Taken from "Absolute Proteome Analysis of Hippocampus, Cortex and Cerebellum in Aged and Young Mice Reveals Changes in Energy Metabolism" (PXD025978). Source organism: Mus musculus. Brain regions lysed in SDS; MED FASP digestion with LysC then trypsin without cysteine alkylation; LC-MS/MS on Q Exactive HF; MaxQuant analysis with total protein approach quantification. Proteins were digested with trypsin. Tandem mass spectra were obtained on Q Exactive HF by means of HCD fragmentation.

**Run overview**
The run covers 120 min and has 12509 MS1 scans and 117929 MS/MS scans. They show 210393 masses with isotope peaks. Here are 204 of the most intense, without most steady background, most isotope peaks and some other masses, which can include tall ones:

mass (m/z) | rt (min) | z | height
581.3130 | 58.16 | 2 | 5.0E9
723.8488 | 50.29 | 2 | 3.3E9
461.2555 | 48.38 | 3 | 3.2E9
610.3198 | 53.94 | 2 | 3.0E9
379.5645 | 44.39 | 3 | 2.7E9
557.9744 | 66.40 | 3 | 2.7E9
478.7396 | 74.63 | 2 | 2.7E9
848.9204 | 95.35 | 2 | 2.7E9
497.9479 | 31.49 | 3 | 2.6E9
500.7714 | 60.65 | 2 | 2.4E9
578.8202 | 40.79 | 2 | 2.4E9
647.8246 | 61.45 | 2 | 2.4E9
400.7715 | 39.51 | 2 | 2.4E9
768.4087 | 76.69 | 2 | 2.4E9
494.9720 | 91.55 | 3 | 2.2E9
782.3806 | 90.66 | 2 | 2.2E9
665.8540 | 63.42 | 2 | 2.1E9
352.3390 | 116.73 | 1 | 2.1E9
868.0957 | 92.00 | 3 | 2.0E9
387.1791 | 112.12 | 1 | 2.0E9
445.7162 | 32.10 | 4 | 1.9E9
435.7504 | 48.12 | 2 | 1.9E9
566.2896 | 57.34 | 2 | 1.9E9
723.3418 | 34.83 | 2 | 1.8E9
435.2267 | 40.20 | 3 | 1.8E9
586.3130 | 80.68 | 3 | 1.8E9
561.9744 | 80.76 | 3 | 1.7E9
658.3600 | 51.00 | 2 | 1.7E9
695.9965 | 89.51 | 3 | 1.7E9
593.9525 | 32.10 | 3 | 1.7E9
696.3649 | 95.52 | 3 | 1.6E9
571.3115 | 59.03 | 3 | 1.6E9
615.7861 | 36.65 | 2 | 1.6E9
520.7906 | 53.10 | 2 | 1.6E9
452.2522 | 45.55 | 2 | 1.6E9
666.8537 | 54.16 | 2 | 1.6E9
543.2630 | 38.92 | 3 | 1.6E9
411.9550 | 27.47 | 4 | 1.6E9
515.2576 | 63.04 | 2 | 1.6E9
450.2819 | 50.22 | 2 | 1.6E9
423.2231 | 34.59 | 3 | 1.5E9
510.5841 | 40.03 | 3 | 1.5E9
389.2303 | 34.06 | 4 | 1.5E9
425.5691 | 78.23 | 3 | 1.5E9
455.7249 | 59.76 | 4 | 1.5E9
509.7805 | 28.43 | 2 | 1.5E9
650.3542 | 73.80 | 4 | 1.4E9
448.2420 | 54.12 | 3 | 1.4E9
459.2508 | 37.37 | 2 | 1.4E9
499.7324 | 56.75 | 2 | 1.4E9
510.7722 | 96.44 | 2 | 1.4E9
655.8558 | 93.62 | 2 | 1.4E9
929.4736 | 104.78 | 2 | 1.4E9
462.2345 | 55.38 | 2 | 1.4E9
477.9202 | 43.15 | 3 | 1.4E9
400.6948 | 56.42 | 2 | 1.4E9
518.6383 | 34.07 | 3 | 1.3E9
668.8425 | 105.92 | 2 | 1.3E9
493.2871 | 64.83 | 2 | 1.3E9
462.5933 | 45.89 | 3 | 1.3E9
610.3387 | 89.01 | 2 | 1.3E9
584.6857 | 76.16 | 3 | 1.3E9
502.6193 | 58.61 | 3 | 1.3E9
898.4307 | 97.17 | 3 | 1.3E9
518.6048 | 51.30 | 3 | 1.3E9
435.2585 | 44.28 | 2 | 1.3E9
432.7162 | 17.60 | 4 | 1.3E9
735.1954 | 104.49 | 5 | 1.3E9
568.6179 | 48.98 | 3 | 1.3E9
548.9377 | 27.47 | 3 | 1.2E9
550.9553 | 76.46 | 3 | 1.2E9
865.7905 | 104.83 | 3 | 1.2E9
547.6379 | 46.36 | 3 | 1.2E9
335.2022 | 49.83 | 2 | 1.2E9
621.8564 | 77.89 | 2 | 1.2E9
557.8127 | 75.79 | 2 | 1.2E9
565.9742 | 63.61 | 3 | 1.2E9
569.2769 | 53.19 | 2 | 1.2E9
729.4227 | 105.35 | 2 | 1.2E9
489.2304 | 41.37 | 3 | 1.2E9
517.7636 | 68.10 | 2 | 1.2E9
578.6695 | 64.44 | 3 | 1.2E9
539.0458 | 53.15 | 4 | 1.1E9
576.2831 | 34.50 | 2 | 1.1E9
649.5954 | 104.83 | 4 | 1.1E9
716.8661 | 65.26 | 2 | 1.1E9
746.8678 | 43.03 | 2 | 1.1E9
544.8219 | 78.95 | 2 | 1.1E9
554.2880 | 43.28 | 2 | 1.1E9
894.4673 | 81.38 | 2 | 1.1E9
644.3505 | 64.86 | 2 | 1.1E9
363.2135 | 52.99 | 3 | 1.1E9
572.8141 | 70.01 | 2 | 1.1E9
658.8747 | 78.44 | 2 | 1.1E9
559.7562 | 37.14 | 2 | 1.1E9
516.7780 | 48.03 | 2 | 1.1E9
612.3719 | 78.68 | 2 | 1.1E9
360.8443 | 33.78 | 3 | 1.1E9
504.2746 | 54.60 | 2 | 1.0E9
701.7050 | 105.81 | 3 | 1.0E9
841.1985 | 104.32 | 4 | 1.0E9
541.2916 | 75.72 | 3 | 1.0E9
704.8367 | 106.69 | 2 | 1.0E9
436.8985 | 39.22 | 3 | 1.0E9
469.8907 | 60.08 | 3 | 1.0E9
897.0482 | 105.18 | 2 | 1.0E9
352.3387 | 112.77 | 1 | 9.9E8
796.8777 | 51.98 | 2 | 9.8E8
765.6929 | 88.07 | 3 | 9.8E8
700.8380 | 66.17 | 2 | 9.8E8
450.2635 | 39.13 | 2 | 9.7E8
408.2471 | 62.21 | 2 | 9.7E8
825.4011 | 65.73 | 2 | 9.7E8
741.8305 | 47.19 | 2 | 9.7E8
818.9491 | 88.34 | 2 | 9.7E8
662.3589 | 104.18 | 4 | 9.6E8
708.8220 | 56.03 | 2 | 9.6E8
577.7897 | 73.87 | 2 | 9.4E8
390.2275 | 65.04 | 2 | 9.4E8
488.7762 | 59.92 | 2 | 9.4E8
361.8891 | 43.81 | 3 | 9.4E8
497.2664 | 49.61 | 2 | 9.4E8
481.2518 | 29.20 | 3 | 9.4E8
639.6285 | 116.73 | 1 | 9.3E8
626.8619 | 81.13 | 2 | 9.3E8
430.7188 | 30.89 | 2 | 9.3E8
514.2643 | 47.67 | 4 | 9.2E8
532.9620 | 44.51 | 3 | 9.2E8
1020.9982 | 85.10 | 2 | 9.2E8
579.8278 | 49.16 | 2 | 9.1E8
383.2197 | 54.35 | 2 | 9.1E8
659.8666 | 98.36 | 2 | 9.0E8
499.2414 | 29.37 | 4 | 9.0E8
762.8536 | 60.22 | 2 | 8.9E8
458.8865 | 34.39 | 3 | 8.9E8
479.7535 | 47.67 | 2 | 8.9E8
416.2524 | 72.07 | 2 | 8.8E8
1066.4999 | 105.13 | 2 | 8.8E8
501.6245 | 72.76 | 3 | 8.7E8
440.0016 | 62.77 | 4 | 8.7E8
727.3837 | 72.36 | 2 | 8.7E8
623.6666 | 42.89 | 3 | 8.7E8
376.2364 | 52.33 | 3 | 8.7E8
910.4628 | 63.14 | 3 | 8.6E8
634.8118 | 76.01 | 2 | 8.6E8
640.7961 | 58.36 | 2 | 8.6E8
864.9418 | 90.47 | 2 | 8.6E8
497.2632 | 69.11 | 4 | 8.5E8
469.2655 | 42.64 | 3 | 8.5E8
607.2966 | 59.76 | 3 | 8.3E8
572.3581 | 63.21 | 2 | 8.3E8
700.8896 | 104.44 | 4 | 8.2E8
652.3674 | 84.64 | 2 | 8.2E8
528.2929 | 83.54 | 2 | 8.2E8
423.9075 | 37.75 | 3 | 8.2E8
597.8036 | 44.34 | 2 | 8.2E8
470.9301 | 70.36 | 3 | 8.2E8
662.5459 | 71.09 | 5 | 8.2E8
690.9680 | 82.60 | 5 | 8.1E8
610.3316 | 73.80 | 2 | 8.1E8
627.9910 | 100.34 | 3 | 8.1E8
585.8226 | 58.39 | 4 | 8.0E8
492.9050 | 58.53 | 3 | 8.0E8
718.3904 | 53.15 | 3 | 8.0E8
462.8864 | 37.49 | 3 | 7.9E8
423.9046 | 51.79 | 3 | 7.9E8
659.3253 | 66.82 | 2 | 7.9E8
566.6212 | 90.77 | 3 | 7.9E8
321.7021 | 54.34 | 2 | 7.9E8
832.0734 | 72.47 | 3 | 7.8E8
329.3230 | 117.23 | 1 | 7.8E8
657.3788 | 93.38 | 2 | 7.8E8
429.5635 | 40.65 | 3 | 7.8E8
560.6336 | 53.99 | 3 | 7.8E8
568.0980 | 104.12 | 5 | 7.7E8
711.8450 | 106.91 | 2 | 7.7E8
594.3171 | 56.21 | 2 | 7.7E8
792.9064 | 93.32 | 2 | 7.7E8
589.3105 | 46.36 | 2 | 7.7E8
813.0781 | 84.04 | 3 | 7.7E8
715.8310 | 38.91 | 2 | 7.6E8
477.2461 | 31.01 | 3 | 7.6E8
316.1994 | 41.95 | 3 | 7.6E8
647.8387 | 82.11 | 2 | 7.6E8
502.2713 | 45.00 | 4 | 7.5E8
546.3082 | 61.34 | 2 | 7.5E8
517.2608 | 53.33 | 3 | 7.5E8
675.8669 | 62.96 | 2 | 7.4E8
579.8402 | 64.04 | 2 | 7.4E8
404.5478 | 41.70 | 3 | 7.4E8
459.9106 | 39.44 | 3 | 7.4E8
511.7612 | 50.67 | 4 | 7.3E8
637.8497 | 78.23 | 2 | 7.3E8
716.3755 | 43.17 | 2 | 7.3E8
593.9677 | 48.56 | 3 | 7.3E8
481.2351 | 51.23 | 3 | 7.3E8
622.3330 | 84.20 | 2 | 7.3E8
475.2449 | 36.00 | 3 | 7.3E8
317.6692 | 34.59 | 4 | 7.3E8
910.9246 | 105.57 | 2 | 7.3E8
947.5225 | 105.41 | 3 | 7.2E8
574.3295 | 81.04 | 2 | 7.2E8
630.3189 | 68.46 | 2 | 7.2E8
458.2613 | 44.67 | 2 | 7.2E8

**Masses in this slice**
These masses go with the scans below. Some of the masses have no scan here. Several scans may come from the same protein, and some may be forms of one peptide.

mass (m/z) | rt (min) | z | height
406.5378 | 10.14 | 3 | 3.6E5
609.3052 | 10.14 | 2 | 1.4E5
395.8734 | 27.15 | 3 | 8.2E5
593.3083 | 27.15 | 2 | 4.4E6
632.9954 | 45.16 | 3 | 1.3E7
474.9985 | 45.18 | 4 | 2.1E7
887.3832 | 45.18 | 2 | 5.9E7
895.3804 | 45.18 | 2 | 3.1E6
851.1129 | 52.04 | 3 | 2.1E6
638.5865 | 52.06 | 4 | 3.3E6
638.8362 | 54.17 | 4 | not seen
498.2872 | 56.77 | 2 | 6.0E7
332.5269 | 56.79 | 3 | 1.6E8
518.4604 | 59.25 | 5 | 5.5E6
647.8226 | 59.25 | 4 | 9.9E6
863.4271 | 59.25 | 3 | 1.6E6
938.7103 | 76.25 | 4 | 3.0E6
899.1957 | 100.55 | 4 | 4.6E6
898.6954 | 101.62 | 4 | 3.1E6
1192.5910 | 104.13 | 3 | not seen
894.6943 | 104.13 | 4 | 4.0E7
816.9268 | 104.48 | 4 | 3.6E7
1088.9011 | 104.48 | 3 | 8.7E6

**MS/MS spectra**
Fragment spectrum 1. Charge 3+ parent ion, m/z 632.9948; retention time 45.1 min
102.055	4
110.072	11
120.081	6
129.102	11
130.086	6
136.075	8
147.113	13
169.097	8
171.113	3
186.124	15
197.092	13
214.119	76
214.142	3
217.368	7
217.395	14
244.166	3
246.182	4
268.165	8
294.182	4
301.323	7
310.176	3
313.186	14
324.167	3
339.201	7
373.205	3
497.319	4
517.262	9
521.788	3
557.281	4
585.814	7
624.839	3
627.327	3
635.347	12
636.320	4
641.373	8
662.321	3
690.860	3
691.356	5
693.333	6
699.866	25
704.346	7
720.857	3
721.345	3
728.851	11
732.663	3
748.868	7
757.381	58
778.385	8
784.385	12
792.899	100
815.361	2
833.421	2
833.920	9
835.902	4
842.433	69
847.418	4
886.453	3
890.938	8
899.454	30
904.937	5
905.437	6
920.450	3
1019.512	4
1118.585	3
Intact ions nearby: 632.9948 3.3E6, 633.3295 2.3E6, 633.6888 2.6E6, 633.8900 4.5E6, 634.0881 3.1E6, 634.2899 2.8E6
Identified fragments: 147.113 y(1)+, 244.166 y(2)+, 497.319 y(4)+, 641.373 y(6)+, 886.453 y(8)+, 585.814 y(10)++, 635.347 y(11)++, 699.866 y(12)++, 757.381 y(13)++, 792.899 y(14)++, 842.433 y(15)++, 899.454 y(16)++, 214.119 b(2)+, 313.186 b(3)+, 129.102 y(1)-H2O+, 130.086 y(1)-NH3+, 690.860 y(12)-H2O++, 691.356 y(12)-NH3++, 748.868 y(13)-NH3++, 784.385 y(14)-NH3++, 833.421 y(15)-H2O++, 833.920 y(15)-NH3++, 890.938 y(16)-NH3++, 197.092 b(2)-NH3+, 186.124 a(2)+, 171.113 int. VA, 102.055 E immonium
Proposed sequence: VNVADEVQRNMGSPRPK (99%)
Source protein: Beta-adducin (Add2, Q9QYB8)

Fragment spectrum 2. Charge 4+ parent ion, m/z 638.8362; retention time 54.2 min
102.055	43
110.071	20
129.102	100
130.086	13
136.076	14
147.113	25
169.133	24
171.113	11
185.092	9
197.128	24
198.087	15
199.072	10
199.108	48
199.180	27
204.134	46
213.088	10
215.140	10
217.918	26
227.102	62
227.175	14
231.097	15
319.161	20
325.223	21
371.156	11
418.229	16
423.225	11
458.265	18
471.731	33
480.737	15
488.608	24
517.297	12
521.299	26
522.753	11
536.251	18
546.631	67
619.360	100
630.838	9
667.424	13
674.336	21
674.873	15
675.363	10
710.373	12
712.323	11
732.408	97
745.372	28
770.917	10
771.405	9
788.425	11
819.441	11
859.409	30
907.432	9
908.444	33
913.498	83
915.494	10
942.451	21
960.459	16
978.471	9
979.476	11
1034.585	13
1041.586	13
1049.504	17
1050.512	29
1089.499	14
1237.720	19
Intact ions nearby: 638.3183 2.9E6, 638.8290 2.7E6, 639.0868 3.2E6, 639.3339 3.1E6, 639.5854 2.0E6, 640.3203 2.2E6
Identified fragments: 147.113 y(1)+, 204.134 y(2)+, 319.161 y(3)+, 418.229 y(4)+, 517.297 y(5)+, 913.498 y(9)+, 1041.586 y(10)+, 521.299 y(10)++, 1237.720 y(12)+, 619.360 y(12)++, 732.408 y(14)++, 488.608 y(14)+++, 458.265 b(4)+, 674.336 b(6)+, 745.372 b(7)+, 859.409 b(8)+, 960.459 b(9)+, 480.737 b(9)++, 1089.499 b(10)+, 129.102 y(1)-H2O+, 130.086 y(1)-NH3+, 674.873 y(13)-H2O++, 675.363 y(13)-NH3++, 942.451 b(9)-H2O+, 471.731 b(9)-H2O++, 536.251 b(10)-H2O++, 169.133 int. PV-CO, 171.113 int. GL, 197.128 int. PV, 199.108 int. EP-CO, 213.088 int. TE-H2O, 227.102 int. EP, 231.097 int. TE, 325.223 int. PVK, 423.225 int. PEPV, 102.055 E immonium
Proposed sequence: KTEVSEANTEPEPVKPEGLVVN[Deamidated]GK (90%)
Source protein: Beta-adducin (Add2, Q9QYB8)

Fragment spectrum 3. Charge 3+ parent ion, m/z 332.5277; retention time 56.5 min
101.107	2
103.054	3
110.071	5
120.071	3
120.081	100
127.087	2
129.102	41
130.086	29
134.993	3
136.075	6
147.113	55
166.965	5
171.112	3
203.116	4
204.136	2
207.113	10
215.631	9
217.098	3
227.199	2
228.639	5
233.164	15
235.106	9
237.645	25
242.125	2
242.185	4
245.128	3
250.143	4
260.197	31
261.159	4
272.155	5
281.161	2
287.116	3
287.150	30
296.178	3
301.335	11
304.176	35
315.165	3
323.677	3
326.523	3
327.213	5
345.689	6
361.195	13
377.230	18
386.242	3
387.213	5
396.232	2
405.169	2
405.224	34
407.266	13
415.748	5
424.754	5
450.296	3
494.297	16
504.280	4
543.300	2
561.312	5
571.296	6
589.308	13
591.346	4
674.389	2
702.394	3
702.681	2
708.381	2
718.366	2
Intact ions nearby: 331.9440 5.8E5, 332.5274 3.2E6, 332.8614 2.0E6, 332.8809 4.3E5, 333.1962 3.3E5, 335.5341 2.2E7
Identified fragments: 147.113 y(1)+, 260.197 y(2)+, 407.266 y(3)+, 204.136 y(3)++, 494.297 y(4)+, 591.346 y(5)+, 296.178 y(5)++, 424.754 y(7)++, 304.176 b(2)+, 405.224 b(3)+, 203.116 b(3)++, 589.308 b(5)+, 129.102 y(1)-H2O+, 130.086 y(1)-NH3+, 242.185 y(2)-H2O+, 674.389 y(6)-H2O+, 415.748 y(7)-H2O++, 287.150 b(2)-NH3+, 387.213 b(3)-H2O+, 571.296 b(5)-H2O+, 718.366 b(6)-H2O+, 377.230 a(3)+, 561.312 a(5)+, 326.523 prec-H2O+++, 207.113 int. SF-CO, 217.098 int. SF-H2O, 233.164 int. FL-CO, 235.106 int. SF, 261.159 int. FL, 101.107 K immonium, 120.081 F immonium
Proposed sequence: FRTPSFLK (99%)
Source protein: Beta-adducin (Add2, Q9QYB8) (or a close relative)

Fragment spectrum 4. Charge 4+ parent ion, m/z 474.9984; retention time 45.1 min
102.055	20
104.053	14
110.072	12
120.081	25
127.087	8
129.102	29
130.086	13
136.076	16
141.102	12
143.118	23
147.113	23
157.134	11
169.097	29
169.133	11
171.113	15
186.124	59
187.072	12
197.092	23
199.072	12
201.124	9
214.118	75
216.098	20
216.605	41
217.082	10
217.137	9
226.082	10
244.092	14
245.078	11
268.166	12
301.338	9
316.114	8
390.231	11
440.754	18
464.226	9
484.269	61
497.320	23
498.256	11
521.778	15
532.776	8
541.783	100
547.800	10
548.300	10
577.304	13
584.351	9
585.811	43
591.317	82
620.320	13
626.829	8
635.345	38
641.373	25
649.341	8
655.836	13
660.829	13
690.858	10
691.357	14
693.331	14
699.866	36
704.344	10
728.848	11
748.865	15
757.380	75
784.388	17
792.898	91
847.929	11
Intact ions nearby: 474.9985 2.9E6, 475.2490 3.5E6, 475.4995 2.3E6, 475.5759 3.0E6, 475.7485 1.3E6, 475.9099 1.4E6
The same neutral mass as scan 1, at another charge and at about the same time. Recurring here: that scan's y(1)+, y(4)+, y(6)+, y(10)++, y(11)++, y(12)++, y(13)++ and y(14)++.
Identified fragments: 147.113 y(1)+, 497.320 y(4)+, 584.351 y(5)+, 641.373 y(6)+, 521.778 y(9)++, 585.811 y(10)++, 635.345 y(11)++, 699.866 y(12)++, 757.380 y(13)++, 792.898 y(14)++, 214.118 b(2)+, 129.102 y(1)-H2O+, 130.086 y(1)-NH3+, 577.304 y(10)-NH3++, 626.829 y(11)-NH3++, 690.858 y(12)-H2O++, 691.357 y(12)-NH3++, 748.865 y(13)-NH3++, 784.388 y(14)-NH3++, 197.092 b(2)-NH3+, 186.124 a(2)+, 143.118 int. VA-CO, 171.113 int. VA, 187.072 int. AD, 217.082 int. DE-CO, 245.078 int. DE, 316.114 int. ADE, 102.055 E immonium, 104.053 M immonium
Proposed sequence: VNVADEVQRNMGSPRPK (99%)
Source protein: Beta-adducin (Add2, Q9QYB8)

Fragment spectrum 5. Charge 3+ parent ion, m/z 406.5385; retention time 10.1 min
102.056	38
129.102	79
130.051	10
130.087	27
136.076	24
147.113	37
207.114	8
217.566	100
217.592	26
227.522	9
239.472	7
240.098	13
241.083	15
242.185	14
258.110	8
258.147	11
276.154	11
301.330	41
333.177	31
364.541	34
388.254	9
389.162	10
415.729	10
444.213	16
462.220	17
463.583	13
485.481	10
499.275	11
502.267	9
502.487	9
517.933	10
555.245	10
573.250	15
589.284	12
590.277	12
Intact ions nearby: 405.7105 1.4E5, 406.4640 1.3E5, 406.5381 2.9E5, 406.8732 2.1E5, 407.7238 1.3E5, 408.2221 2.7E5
Identified fragments: 147.113 y(1)+, 276.154 y(2)+, 333.177 y(3)+, 462.220 y(4)+, 590.277 y(5)+, 242.185 b(2)+, 129.102 y(1)-H2O+, 130.087 y(1)-NH3+, 258.147 y(2)-H2O+, 444.213 y(4)-H2O+, 573.250 y(5)-NH3+, 102.056 E immonium
Proposed sequence: KLEQEQEGEK (99%)
Source protein: Beta-adducin (Add2, Q9QYB8)

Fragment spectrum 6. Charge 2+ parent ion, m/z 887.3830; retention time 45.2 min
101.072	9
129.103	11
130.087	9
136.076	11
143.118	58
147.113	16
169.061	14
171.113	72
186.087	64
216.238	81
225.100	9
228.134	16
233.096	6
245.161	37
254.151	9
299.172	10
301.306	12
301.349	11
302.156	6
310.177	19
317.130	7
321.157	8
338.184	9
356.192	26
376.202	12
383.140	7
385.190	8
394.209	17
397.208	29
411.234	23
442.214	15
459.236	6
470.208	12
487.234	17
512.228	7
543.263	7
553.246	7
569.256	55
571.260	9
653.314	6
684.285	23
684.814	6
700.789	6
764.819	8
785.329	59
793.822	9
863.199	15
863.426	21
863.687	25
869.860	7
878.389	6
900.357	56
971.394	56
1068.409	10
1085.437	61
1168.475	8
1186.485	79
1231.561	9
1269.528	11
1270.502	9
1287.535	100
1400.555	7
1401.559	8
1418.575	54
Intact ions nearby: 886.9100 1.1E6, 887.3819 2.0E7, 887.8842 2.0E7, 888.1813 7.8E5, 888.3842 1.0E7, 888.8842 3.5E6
Identified fragments: 147.113 y(1)+, 310.177 y(2)+, 397.208 y(3)+, 569.256 y(5)+, 684.285 y(6)+, 785.329 y(7)+, 900.357 y(8)+, 971.394 y(9)+, 1085.437 y(10)+, 1186.485 y(11)+, 1287.535 y(12)+, 1418.575 y(13)+, 171.113 b(2)+, 228.134 b(3)+, 356.192 b(4)+, 487.234 b(5)+, 129.103 y(1)-H2O+, 130.087 y(1)-NH3+, 1068.409 y(10)-NH3+, 1168.475 y(11)-H2O+, 1269.528 y(12)-H2O+, 1270.502 y(12)-NH3+, 1400.555 y(13)-H2O+, 1401.559 y(13)-NH3+, 700.789 y(13)-H2O++, 764.819 y(14)-H2O++, 793.822 y(15)-NH3++, 338.184 b(4)-H2O+, 470.208 b(5)-NH3+, 571.260 b(6)-NH3+, 143.118 a(2)+, 459.236 a(5)+, 186.087 int. GQ, 233.096 int. MT, 299.172 int. LGQ, 317.130 int. GQM, 101.072 Q immonium, 136.076 Y immonium
Proposed sequence: GLGQMTTNADTDGDSYK (99%)
Source protein: Beta-adducin (Add2, Q9QYB8)

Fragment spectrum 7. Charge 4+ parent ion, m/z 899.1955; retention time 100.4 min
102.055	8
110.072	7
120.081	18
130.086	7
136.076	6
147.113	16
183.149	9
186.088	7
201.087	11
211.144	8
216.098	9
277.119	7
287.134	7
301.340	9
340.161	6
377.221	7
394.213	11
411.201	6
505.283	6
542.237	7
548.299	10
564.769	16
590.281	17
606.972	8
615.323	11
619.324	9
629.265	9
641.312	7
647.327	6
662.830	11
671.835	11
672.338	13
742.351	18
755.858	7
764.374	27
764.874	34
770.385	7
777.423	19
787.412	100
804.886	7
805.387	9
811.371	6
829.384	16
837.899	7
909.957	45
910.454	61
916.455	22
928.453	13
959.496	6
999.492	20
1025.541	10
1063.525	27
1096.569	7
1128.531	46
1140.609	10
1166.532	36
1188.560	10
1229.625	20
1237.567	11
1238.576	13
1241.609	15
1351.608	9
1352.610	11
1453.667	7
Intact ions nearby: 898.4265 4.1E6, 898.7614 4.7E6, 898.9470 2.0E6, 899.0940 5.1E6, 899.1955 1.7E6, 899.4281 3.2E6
Identified fragments: 147.113 y(1)+, 548.299 y(4)+, 1229.625 y(10)+, 615.323 y(10)++, 804.886 y(13)++, 909.957 y(15)++, 606.972 y(15)+++, 959.496 y(16)++, 1188.560 b(11)+, 764.374 b(14)++, 837.899 b(15)++, 130.086 y(1)-NH3+, 928.453 b(9)-NH3+, 755.858 b(14)-NH3++, 829.384 b(15)-NH3++, 340.161 int. PNQ, 590.281 int. PLYTD, 102.055 E immonium, 120.081 F immonium, 136.076 Y immonium, 764.874 b(14)++ iso1, 805.387 y(13)++ iso1, 910.454 y(15)++ iso1
Proposed sequence: SSSGM[Oxidation]PIRIENPNQFVPLYTDPQEVLDMRNK with an M+2 precursor (80%); SSSGMP[Oxidation]IRIENPNQFVPLYTDPQEVLDMRNK with an M+2 precursor (10%)
Positional isomers that this scan does not fully resolve.
Source protein: Beta-adducin (Add2, Q9QYB8)

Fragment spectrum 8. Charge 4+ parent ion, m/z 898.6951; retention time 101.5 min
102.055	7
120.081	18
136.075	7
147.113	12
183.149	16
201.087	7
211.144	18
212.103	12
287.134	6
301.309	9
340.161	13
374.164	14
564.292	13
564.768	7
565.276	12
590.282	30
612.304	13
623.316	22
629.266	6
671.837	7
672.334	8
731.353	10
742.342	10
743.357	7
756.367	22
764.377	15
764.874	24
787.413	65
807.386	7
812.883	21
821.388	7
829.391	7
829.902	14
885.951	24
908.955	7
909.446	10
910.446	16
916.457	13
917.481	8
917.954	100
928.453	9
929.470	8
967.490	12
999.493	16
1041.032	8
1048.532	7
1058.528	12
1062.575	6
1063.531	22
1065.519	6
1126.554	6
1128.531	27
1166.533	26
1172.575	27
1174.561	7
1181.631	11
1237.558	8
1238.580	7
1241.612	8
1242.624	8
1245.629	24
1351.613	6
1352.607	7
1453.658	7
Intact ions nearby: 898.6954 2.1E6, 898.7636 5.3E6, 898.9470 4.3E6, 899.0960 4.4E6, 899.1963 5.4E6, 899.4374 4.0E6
Identified fragments: 147.113 y(1)+, 564.292 y(4)+, 340.161 y(5)++, 1245.629 y(10)+, 623.316 y(10)++, 731.353 y(12)++, 812.883 y(13)++, 917.954 y(15)++, 612.304 y(15)+++, 967.490 y(16)++, 1058.528 b(10)+, 1172.575 b(11)+, 756.367 b(14)++, 829.902 b(15)++, 1181.631 y(10)-CH4SO+, 885.951 y(15)-CH4SO++, 908.955 y(15)-H2O++, 909.446 y(15)-NH3++, 821.388 b(15)-NH3++, 183.149 int. PI-CO, 211.144 int. PI, 212.103 int. NP, 590.282 int. PLYTD, 102.055 E immonium, 120.081 F immonium, 136.075 Y immonium
Proposed sequence: SSSGMPIRIENPNQFVPLYTDPQEVLDM[Oxidation]RNK (90%)
Source protein: Beta-adducin (Add2, Q9QYB8)
Probably co-isolated: AYHEQLSVAEITNACFEPANQMVK [z=3] - 629.266 b(5)+, 787.413 y(7)+, 916.457 y(8)+, 928.453 b(8)+, 999.493 b(9)+, 1128.531 b(10)+, 1166.533 y(10)+, 1241.612 b(11)+, 1351.613 y(12)+

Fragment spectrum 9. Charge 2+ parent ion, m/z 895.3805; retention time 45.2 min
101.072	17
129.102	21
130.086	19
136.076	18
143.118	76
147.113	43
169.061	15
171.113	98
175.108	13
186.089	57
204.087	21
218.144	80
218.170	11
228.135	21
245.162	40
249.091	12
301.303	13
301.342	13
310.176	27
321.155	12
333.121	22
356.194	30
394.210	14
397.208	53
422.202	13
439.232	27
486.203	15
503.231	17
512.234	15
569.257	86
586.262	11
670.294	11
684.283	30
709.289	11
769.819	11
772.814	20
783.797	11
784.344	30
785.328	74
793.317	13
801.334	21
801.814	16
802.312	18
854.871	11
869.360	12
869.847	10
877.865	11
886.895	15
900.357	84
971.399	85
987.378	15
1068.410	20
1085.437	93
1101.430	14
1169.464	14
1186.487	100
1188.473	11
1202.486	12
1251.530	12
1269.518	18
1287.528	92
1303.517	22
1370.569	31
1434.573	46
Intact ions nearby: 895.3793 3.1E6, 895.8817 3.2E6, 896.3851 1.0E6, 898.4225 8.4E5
Compared with scan 6, this peptide measures about 15.99 Da heavier. The peaks in common include that scan's y(5)+, y(6)+, y(7)+, y(8)+, y(9)+, y(10)+, y(11)+ and y(12)+. Shifted by that mass: that scan's b(5)+ to 503.231, y(13)+ to 1434.573.
Identified fragments: 147.113 y(1)+, 310.176 y(2)+, 397.208 y(3)+, 512.234 y(4)+, 569.257 y(5)+, 684.283 y(6)+, 785.328 y(7)+, 900.357 y(8)+, 971.399 y(9)+, 486.203 y(9)++, 1085.437 y(10)+, 1186.487 y(11)+, 1287.528 y(12)+, 1434.573 y(13)+, 171.113 b(2)+, 228.135 b(3)+, 356.194 b(4)+, 503.231 b(5)+, 129.102 y(1)-H2O+, 130.086 y(1)-NH3+, 1068.410 y(10)-NH3+, 1169.464 y(11)-NH3+, 1269.518 y(12)-H2O+, 1370.569 y(13)-CH4SO+, 772.814 y(14)-H2O++, 801.814 y(15)-NH3++, 439.232 b(5)-CH4SO+, 586.262 b(6)-H2O+, 143.118 a(2)+, 186.089 int. GQ, 249.091 int. M[Oxidation]T, 333.121 int. GQM[Oxidation], 101.072 Q immonium, 136.076 Y immonium, 802.312 y(15)-NH3++ iso1
Proposed sequence: GLGQM[Oxidation]TTNADTDGDSYK (99%)
Source protein: Beta-adducin (Add2, Q9QYB8)

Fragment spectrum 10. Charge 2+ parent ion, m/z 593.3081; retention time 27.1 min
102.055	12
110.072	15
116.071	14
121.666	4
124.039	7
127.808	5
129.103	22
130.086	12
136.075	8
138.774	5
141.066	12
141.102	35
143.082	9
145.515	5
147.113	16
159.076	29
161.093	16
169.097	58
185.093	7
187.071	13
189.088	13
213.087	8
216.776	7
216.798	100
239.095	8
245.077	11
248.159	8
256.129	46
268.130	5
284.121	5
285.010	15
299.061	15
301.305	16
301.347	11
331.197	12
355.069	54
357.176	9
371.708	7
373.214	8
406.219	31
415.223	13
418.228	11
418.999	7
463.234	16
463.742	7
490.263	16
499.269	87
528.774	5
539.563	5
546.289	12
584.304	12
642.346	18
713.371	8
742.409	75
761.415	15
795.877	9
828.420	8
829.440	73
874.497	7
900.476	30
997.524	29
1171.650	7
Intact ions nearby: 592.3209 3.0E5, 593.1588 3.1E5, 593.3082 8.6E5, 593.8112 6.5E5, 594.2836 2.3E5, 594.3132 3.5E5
Identified fragments: 147.113 y(1)+, 331.197 y(3)+, 418.228 y(4)+, 546.289 y(5)+, 742.409 y(7)+, 371.708 y(7)++, 829.440 y(8)+, 415.223 y(8)++, 900.476 y(9)+, 997.524 y(10)+, 499.269 y(10)++, 189.088 b(2)+, 357.176 b(4)+, 129.103 y(1)-H2O+, 130.086 y(1)-NH3+, 406.219 y(8)-H2O++, 490.263 y(10)-H2O++, 268.130 b(3)-H2O+, 161.093 a(2)+, 584.304 prec-H2O++, 141.066 int. AS-H2O, 141.102 int. PA-CO, 159.076 int. AS, 169.097 int. PA, 185.093 int. SP, 256.129 int. PAS
Proposed sequence: STPASPVQSPSK (99%)
Source protein: Beta-adducin (Add2, Q9QYB8)

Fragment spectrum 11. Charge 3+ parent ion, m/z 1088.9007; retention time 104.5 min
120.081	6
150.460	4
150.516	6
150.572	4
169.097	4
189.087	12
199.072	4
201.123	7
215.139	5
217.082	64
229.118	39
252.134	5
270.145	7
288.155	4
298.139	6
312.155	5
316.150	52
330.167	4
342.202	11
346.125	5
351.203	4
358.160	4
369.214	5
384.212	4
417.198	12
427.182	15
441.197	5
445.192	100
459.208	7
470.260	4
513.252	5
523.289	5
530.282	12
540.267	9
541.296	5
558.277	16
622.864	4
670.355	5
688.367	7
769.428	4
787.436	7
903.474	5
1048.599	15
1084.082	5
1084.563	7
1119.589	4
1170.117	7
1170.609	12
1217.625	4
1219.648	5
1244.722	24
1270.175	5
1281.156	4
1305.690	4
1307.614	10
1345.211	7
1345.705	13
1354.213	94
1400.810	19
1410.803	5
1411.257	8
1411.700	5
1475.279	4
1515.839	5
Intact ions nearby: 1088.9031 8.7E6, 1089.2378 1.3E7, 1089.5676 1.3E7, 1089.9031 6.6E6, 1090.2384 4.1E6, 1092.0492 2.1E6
Identified fragments: 384.212 y(6)++, 1048.599 y(9)+, 1244.722 y(11)+, 622.864 y(11)++, 1400.810 y(13)+, 1515.839 y(14)+, 1119.589 y(20)++, 1170.117 y(21)++, 1219.648 y(22)++, 1270.175 y(23)++, 1305.690 y(24)++, 1354.213 y(25)++, 1475.279 y(27)++, 217.082 b(2)+, 316.150 b(3)+, 445.192 b(4)+, 558.277 b(5)+, 1345.211 y(25)-H2O++, 1345.705 y(25)-NH3++, 199.072 b(2)-H2O+, 298.139 b(3)-H2O+, 427.182 b(4)-H2O+, 540.267 b(5)-H2O+, 189.087 a(2)+, 288.155 a(3)+, 417.198 a(4)+, 530.282 a(5)+, 169.097 int. PA, 201.123 int. TV, 229.118 int. EV, 252.134 int. PAT-H2O, 270.145 int. PAT, 342.202 int. VEI, 358.160 int. EVE, 369.214 int. PATV, 470.260 int. PATVT, 541.296 int. PATVTA, 120.081 F immonium, 1170.609 y(21)++ iso1
Proposed sequence: SEVEIPATVTAFVFEEDGVPVPALRQHAQK (99%)
Source protein: Beta-adducin (Add2, Q9QYB8)

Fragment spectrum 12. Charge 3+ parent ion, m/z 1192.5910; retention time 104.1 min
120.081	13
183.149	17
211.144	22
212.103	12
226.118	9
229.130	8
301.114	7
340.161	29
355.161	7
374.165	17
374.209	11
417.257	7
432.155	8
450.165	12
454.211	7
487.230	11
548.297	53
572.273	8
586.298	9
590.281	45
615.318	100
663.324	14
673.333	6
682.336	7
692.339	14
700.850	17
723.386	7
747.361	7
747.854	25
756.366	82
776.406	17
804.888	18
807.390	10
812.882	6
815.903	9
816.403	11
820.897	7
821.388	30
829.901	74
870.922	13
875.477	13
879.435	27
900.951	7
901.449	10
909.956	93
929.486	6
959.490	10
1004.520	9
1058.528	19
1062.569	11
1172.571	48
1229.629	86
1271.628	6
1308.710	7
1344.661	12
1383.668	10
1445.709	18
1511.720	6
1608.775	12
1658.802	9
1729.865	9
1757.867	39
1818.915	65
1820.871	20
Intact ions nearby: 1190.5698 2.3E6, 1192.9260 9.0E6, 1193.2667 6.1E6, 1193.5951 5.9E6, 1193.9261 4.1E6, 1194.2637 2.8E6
Against scan 8, this peptide measures about 16.00 Da lighter. Recurring here: scan 8's b(10)+, b(11)+, b(14)++ and b(15)++. Shifted by that mass, divided by the ion's charge: that scan's y(4)+ to 548.297, y(10)+ to 1229.629, y(10)++ to 615.318, y(13)++ to 804.888, y(15)++ to 909.956.
Identified fragments: 417.257 y(3)+, 548.297 y(4)+, 663.324 y(5)+, 776.406 y(6)+, 875.477 y(7)+, 1004.520 y(8)+, 1229.629 y(10)+, 615.318 y(10)++, 1344.661 y(11)+, 1445.709 y(12)+, 1608.775 y(13)+, 804.888 y(13)++, 1818.915 y(15)+, 909.956 y(15)++, 959.490 y(16)++, 450.165 b(5)+, 816.403 b(8)+, 929.486 b(9)+, 1058.528 b(10)+, 1172.571 b(11)+, 1383.668 b(13)+, 692.339 b(13)++, 1511.720 b(14)+, 756.366 b(14)++, 1658.802 b(15)+, 829.901 b(15)++, 1757.867 b(16)+, 879.435 b(16)++, 900.951 y(15)-H2O++, 901.449 y(15)-NH3++, 301.114 b(4)-H2O+, 432.155 b(5)-H2O+, 747.361 b(14)-H2O++, 747.854 b(14)-NH3++, 820.897 b(15)-H2O++, 821.388 b(15)-NH3++, 870.922 b(16)-NH3++, 1729.865 a(16)+, 183.149 int. PI-CO, 211.144 int. PI, 212.103 int. NP, 226.118 int. PQ, 340.161 int. PNQ, 355.161 int. PQE, 374.209 int. PLY, 487.230 int. PNQF, 586.298 int. PNQFV, 590.281 int. PLYTD, 682.336 int. PQEVLD, 120.081 F immonium
Proposed sequence: SSSGMPIRIENPNQFVPLYTDPQEVLDMRNK (99%)
Source protein: Beta-adducin (Add2, Q9QYB8)

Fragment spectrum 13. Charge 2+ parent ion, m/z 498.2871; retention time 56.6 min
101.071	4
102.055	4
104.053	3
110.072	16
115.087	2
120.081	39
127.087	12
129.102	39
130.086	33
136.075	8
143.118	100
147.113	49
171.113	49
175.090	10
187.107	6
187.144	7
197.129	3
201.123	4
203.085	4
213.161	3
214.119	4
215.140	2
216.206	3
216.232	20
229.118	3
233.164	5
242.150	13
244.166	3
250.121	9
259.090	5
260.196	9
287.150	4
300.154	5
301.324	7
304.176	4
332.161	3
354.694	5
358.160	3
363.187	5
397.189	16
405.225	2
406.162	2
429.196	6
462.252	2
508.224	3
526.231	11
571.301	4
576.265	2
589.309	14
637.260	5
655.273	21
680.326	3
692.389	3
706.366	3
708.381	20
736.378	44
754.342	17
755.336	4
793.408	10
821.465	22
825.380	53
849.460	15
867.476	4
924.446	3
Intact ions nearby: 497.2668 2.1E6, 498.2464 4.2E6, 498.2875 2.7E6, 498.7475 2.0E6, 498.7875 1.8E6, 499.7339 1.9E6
Same neutral mass as scan 3, in a different charge state and at about the same time. Shared peaks include that scan's b(2)+, b(3)+, b(5)+, y(1)+ and y(2)+.
Identified fragments: 147.113 y(1)+, 260.196 y(2)+, 304.176 b(2)+, 405.225 b(3)+, 589.309 b(5)+, 736.378 b(6)+, 849.460 b(7)+, 129.102 y(1)-H2O+, 130.086 y(1)-NH3+, 287.150 b(2)-NH3+, 571.301 b(5)-H2O+, 708.381 a(6)+, 821.465 a(7)+, 332.161 int. PSF, 120.081 F immonium
Proposed sequence: FRTPSFLK (98%)
Source protein: Beta-adducin (Add2, Q9QYB8) (or a close relative)
Probably co-isolated: AVAVEEFCK [z=2] - 171.113 b(2)+, 242.150 b(3)+, 250.121 y(2)+, 397.189 y(3)+, 526.231 y(4)+, 655.273 y(5)+, 754.342 y(6)+, 825.380 y(7)+, 924.446 y(8)+

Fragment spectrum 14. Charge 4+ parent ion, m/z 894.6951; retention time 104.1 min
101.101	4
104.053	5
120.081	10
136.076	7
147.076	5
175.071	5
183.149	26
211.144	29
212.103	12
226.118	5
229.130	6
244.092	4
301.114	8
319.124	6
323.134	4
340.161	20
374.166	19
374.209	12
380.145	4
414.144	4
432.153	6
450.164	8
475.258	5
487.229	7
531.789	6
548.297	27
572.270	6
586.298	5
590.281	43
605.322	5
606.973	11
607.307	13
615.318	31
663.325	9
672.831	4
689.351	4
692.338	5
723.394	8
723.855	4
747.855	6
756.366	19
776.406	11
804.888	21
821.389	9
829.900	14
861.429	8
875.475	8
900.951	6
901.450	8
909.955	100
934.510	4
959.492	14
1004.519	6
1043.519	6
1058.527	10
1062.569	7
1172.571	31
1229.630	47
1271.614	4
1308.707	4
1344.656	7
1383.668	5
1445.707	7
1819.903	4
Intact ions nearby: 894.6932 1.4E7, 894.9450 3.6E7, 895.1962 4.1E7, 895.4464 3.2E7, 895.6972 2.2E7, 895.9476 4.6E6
Same neutral mass as scan 12, in a different charge state and at about the same time. Recurring here: scan 12's y(8)+, y(10)+, y(10)++, y(11)+, y(12)+, y(13)++, y(15)++ and y(16)++.
Identified fragments: 548.297 y(4)+, 663.325 y(5)+, 776.406 y(6)+, 875.475 y(7)+, 1004.519 y(8)+, 1229.630 y(10)+, 615.318 y(10)++, 1344.656 y(11)+, 672.831 y(11)++, 1445.707 y(12)+, 804.888 y(13)++, 861.429 y(14)++, 909.955 y(15)++, 606.973 y(15)+++, 959.492 y(16)++, 175.071 b(2)+, 319.124 b(4)+, 450.164 b(5)+, 1058.527 b(10)+, 1172.571 b(11)+, 1383.668 b(13)+, 692.338 b(13)++, 756.366 b(14)++, 829.900 b(15)++, 900.951 y(15)-H2O++, 901.450 y(15)-NH3++, 244.092 b(3)-H2O+, 301.114 b(4)-H2O+, 432.153 b(5)-H2O+, 747.855 b(14)-NH3++, 821.389 b(15)-NH3++, 147.076 a(2)+, 183.149 int. PI-CO, 211.144 int. PI, 212.103 int. NP, 226.118 int. PQ, 340.161 int. PNQ, 374.209 int. PLY, 380.145 int. YTD, 475.258 int. PLYT, 487.229 int. PNQF, 586.298 int. PNQFV, 590.281 int. PLYTD, 104.053 M immonium, 120.081 F immonium, 136.076 Y immonium, 607.307 y(15)+++ iso1
Proposed sequence: SSSGMPIRIENPNQFVPLYTDPQEVLDMRNK (99%)
Source protein: Beta-adducin (Add2, Q9QYB8)

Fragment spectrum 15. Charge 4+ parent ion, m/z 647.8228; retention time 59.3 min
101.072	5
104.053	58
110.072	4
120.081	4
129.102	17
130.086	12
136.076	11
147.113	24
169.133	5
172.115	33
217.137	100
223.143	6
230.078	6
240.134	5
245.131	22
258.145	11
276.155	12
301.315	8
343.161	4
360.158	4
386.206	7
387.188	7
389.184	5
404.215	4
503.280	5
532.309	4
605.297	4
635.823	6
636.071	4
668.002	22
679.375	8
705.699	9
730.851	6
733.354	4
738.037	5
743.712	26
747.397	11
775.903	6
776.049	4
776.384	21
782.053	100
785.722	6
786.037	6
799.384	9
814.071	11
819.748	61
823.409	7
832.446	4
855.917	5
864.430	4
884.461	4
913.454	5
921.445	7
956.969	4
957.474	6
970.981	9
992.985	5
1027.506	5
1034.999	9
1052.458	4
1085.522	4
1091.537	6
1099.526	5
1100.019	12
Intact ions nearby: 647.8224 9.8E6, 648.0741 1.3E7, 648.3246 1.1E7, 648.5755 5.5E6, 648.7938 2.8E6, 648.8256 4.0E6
Identified fragments: 147.113 y(1)+, 276.155 y(2)+, 404.215 y(3)+, 503.280 y(4)+, 747.397 y(6)+, 884.461 y(7)+, 668.002 y(16)+++, 705.699 y(17)+++, 743.712 y(18)+++, 782.053 y(19)+++, 819.748 y(20)+++, 245.131 b(2)+, 360.158 b(3)+, 921.445 b(15)++, 129.102 y(1)-H2O+, 130.086 y(1)-NH3+, 258.145 y(2)-H2O+, 386.206 y(3)-H2O+, 387.188 y(3)-NH3+, 992.985 y(16)-NH3++, 217.137 a(2)+, 230.078 int. DN, 343.161 int. LDN, 101.072 Q immonium, 104.053 M immonium, 110.072 H immonium, 120.081 F immonium, 136.076 Y immonium
Proposed sequence: MLDNLGYRTGYTYRHPFVQEK (99%)
Source protein: Beta-adducin (Add2, Q9QYB8)

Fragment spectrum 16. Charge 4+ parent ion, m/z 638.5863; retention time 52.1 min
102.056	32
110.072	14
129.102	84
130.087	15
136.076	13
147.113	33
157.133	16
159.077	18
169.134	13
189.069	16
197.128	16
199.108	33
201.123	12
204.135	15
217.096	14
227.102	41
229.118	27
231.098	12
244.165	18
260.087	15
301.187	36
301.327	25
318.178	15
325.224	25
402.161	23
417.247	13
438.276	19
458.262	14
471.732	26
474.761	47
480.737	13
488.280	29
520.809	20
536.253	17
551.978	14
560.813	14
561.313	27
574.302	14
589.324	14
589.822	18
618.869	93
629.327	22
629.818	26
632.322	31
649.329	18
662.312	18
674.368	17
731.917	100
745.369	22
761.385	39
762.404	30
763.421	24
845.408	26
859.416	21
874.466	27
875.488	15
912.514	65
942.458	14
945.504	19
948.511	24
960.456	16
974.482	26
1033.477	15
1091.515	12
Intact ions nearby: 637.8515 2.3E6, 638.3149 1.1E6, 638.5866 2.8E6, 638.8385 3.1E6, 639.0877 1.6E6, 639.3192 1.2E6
Against scan 2, the neutral mass is about 1.00 Da lighter. The peaks in common include scan 2's b(4)+, b(7)+, b(8)+, b(9)+, b(9)++, y(1)+ and y(2)+. Shifted by that mass, divided by the ion's charge: that scan's y(9)+ to 912.514, y(10)++ to 520.809, y(12)++ to 618.869, y(14)++ to 731.917, y(14)+++ to 488.280.
Identified fragments: 147.113 y(1)+, 204.135 y(2)+, 318.178 y(3)+, 417.247 y(4)+, 912.514 y(9)+, 520.809 y(10)++, 618.869 y(12)++, 731.917 y(14)++, 488.280 y(14)+++, 458.262 b(4)+, 745.369 b(7)+, 859.416 b(8)+, 960.456 b(9)+, 480.737 b(9)++, 129.102 y(1)-H2O+, 130.087 y(1)-NH3+, 942.458 b(9)-H2O+, 471.732 b(9)-H2O++, 536.253 b(10)-H2O++, 325.224 int. PVK, 402.161 int. SEAN, 102.056 E immonium
Proposed sequence: KTEVSEANTEPEPVKPEGLVVNGK (99%)
Source protein: Beta-adducin (Add2, Q9QYB8)

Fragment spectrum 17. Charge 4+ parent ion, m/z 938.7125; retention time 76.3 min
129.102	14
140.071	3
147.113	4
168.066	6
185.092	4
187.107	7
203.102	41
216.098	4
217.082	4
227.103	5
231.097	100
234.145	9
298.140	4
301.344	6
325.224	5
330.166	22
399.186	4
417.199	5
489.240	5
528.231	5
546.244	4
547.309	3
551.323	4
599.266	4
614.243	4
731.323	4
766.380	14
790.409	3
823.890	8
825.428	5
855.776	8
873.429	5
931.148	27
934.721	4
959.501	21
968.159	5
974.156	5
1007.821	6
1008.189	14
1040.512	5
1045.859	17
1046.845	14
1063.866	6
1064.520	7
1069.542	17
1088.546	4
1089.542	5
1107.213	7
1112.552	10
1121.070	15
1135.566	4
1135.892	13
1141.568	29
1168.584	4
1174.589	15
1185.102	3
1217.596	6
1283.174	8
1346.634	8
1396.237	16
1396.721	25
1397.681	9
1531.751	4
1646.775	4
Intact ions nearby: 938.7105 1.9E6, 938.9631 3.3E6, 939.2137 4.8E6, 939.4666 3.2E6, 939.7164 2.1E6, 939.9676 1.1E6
Identified fragments: 147.113 y(1)+, 234.145 y(2)+, 547.309 y(5)+, 959.501 y(9)+, 1088.546 y(10)+, 1217.596 y(11)+, 1346.634 y(12)+, 1531.751 y(14)+, 766.380 y(14)++, 1646.775 y(15)+, 823.890 y(15)++, 873.429 y(16)++, 1121.070 y(21)++, 1185.102 y(22)++, 790.409 y(22)+++, 1283.174 y(24)++, 855.776 y(24)+++, 1396.237 y(26)++, 931.148 y(26)+++, 974.156 y(27)+++, 1045.859 y(29)+++, 1069.542 y(30)+++, 1112.552 y(31)+++, 1141.568 y(32)+++, 1174.589 y(33)+++, 231.097 b(2)+, 330.166 b(3)+, 417.199 b(4)+, 546.244 b(5)+, 731.323 b(7)+, 1135.892 b(32)+++, 129.102 y(1)-H2O+, 399.186 b(4)-H2O+, 528.231 b(5)-H2O+, 599.266 b(6)-H2O+, 203.102 a(2)+, 185.092 int. PS, 187.107 int. VS, 216.098 int. NT, 217.082 int. SE, 227.103 int. EP, 325.224 int. PVK, 551.323 int. PEPVK, 1089.542 y(10)+ iso1
Proposed sequence: TEVSEANTEPEPVKPEGLVVN[Deamidated]GKEEEPSVEEALSK (99%)
Source protein: Beta-adducin (Add2, Q9QYB8)

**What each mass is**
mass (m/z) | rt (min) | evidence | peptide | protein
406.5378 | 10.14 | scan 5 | KLEQEQEGEK | Add2
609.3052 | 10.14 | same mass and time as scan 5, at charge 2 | KLEQEQEGEK | Add2
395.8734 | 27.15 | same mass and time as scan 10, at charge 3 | STPASPVQSPSK | Add2
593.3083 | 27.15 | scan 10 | STPASPVQSPSK | Add2
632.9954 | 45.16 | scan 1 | VNVADEVQRNMGSPRPK | Add2
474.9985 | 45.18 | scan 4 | VNVADEVQRNMGSPRPK | Add2
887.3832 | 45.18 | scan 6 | GLGQMTTNADTDGDSYK | Add2
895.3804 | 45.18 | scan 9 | GLGQM[Oxidation]TTNADTDGDSYK | Add2
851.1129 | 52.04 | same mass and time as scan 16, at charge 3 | KTEVSEANTEPEPVKPEGLVVNGK | Add2
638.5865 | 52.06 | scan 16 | KTEVSEANTEPEPVKPEGLVVNGK | Add2
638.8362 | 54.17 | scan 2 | KTEVSEANTEPEPVKPEGLVVN[Deamidated]GK | Add2
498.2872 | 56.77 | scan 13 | FRTPSFLK | Add2 (or a close relative)
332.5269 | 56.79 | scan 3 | FRTPSFLK | Add2 (or a close relative)
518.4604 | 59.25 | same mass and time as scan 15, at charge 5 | MLDNLGYRTGYTYRHPFVQEK | Add2
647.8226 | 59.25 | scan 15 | MLDNLGYRTGYTYRHPFVQEK | Add2
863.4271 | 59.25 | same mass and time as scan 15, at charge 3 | MLDNLGYRTGYTYRHPFVQEK | Add2
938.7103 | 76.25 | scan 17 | TEVSEANTEPEPVKPEGLVVN[Deamidated]GKEEEPSVEEALSK | Add2
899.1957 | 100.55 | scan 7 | SSSGM[Oxidation]PIRIENPNQFVPLYTDPQEVLDMRNK with an M+2 precursor (site uncertain) | Add2
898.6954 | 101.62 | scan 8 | SSSGMPIRIENPNQFVPLYTDPQEVLDM[Oxidation]RNK | Add2
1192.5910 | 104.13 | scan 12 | SSSGMPIRIENPNQFVPLYTDPQEVLDMRNK | Add2
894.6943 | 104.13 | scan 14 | SSSGMPIRIENPNQFVPLYTDPQEVLDMRNK | Add2
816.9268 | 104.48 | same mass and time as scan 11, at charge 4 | SEVEIPATVTAFVFEEDGVPVPALRQHAQK | Add2
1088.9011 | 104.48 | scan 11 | SEVEIPATVTAFVFEEDGVPVPALRQHAQK | Add2

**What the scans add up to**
- Scans 1, 2, 3, 4, 5, 6, 7, 8, 9, 10, 11, 12, 13, 14, 15, 16 and 17: 10 peptides of Beta-adducin (Add2, Q9QYB8). These scans cover residues 371-391, 396-425, 443-459, 471-501, 576-585, 598-609, 628-680 and 708-715 of its 725 residues. 1 of the peptides could also come from a close relative.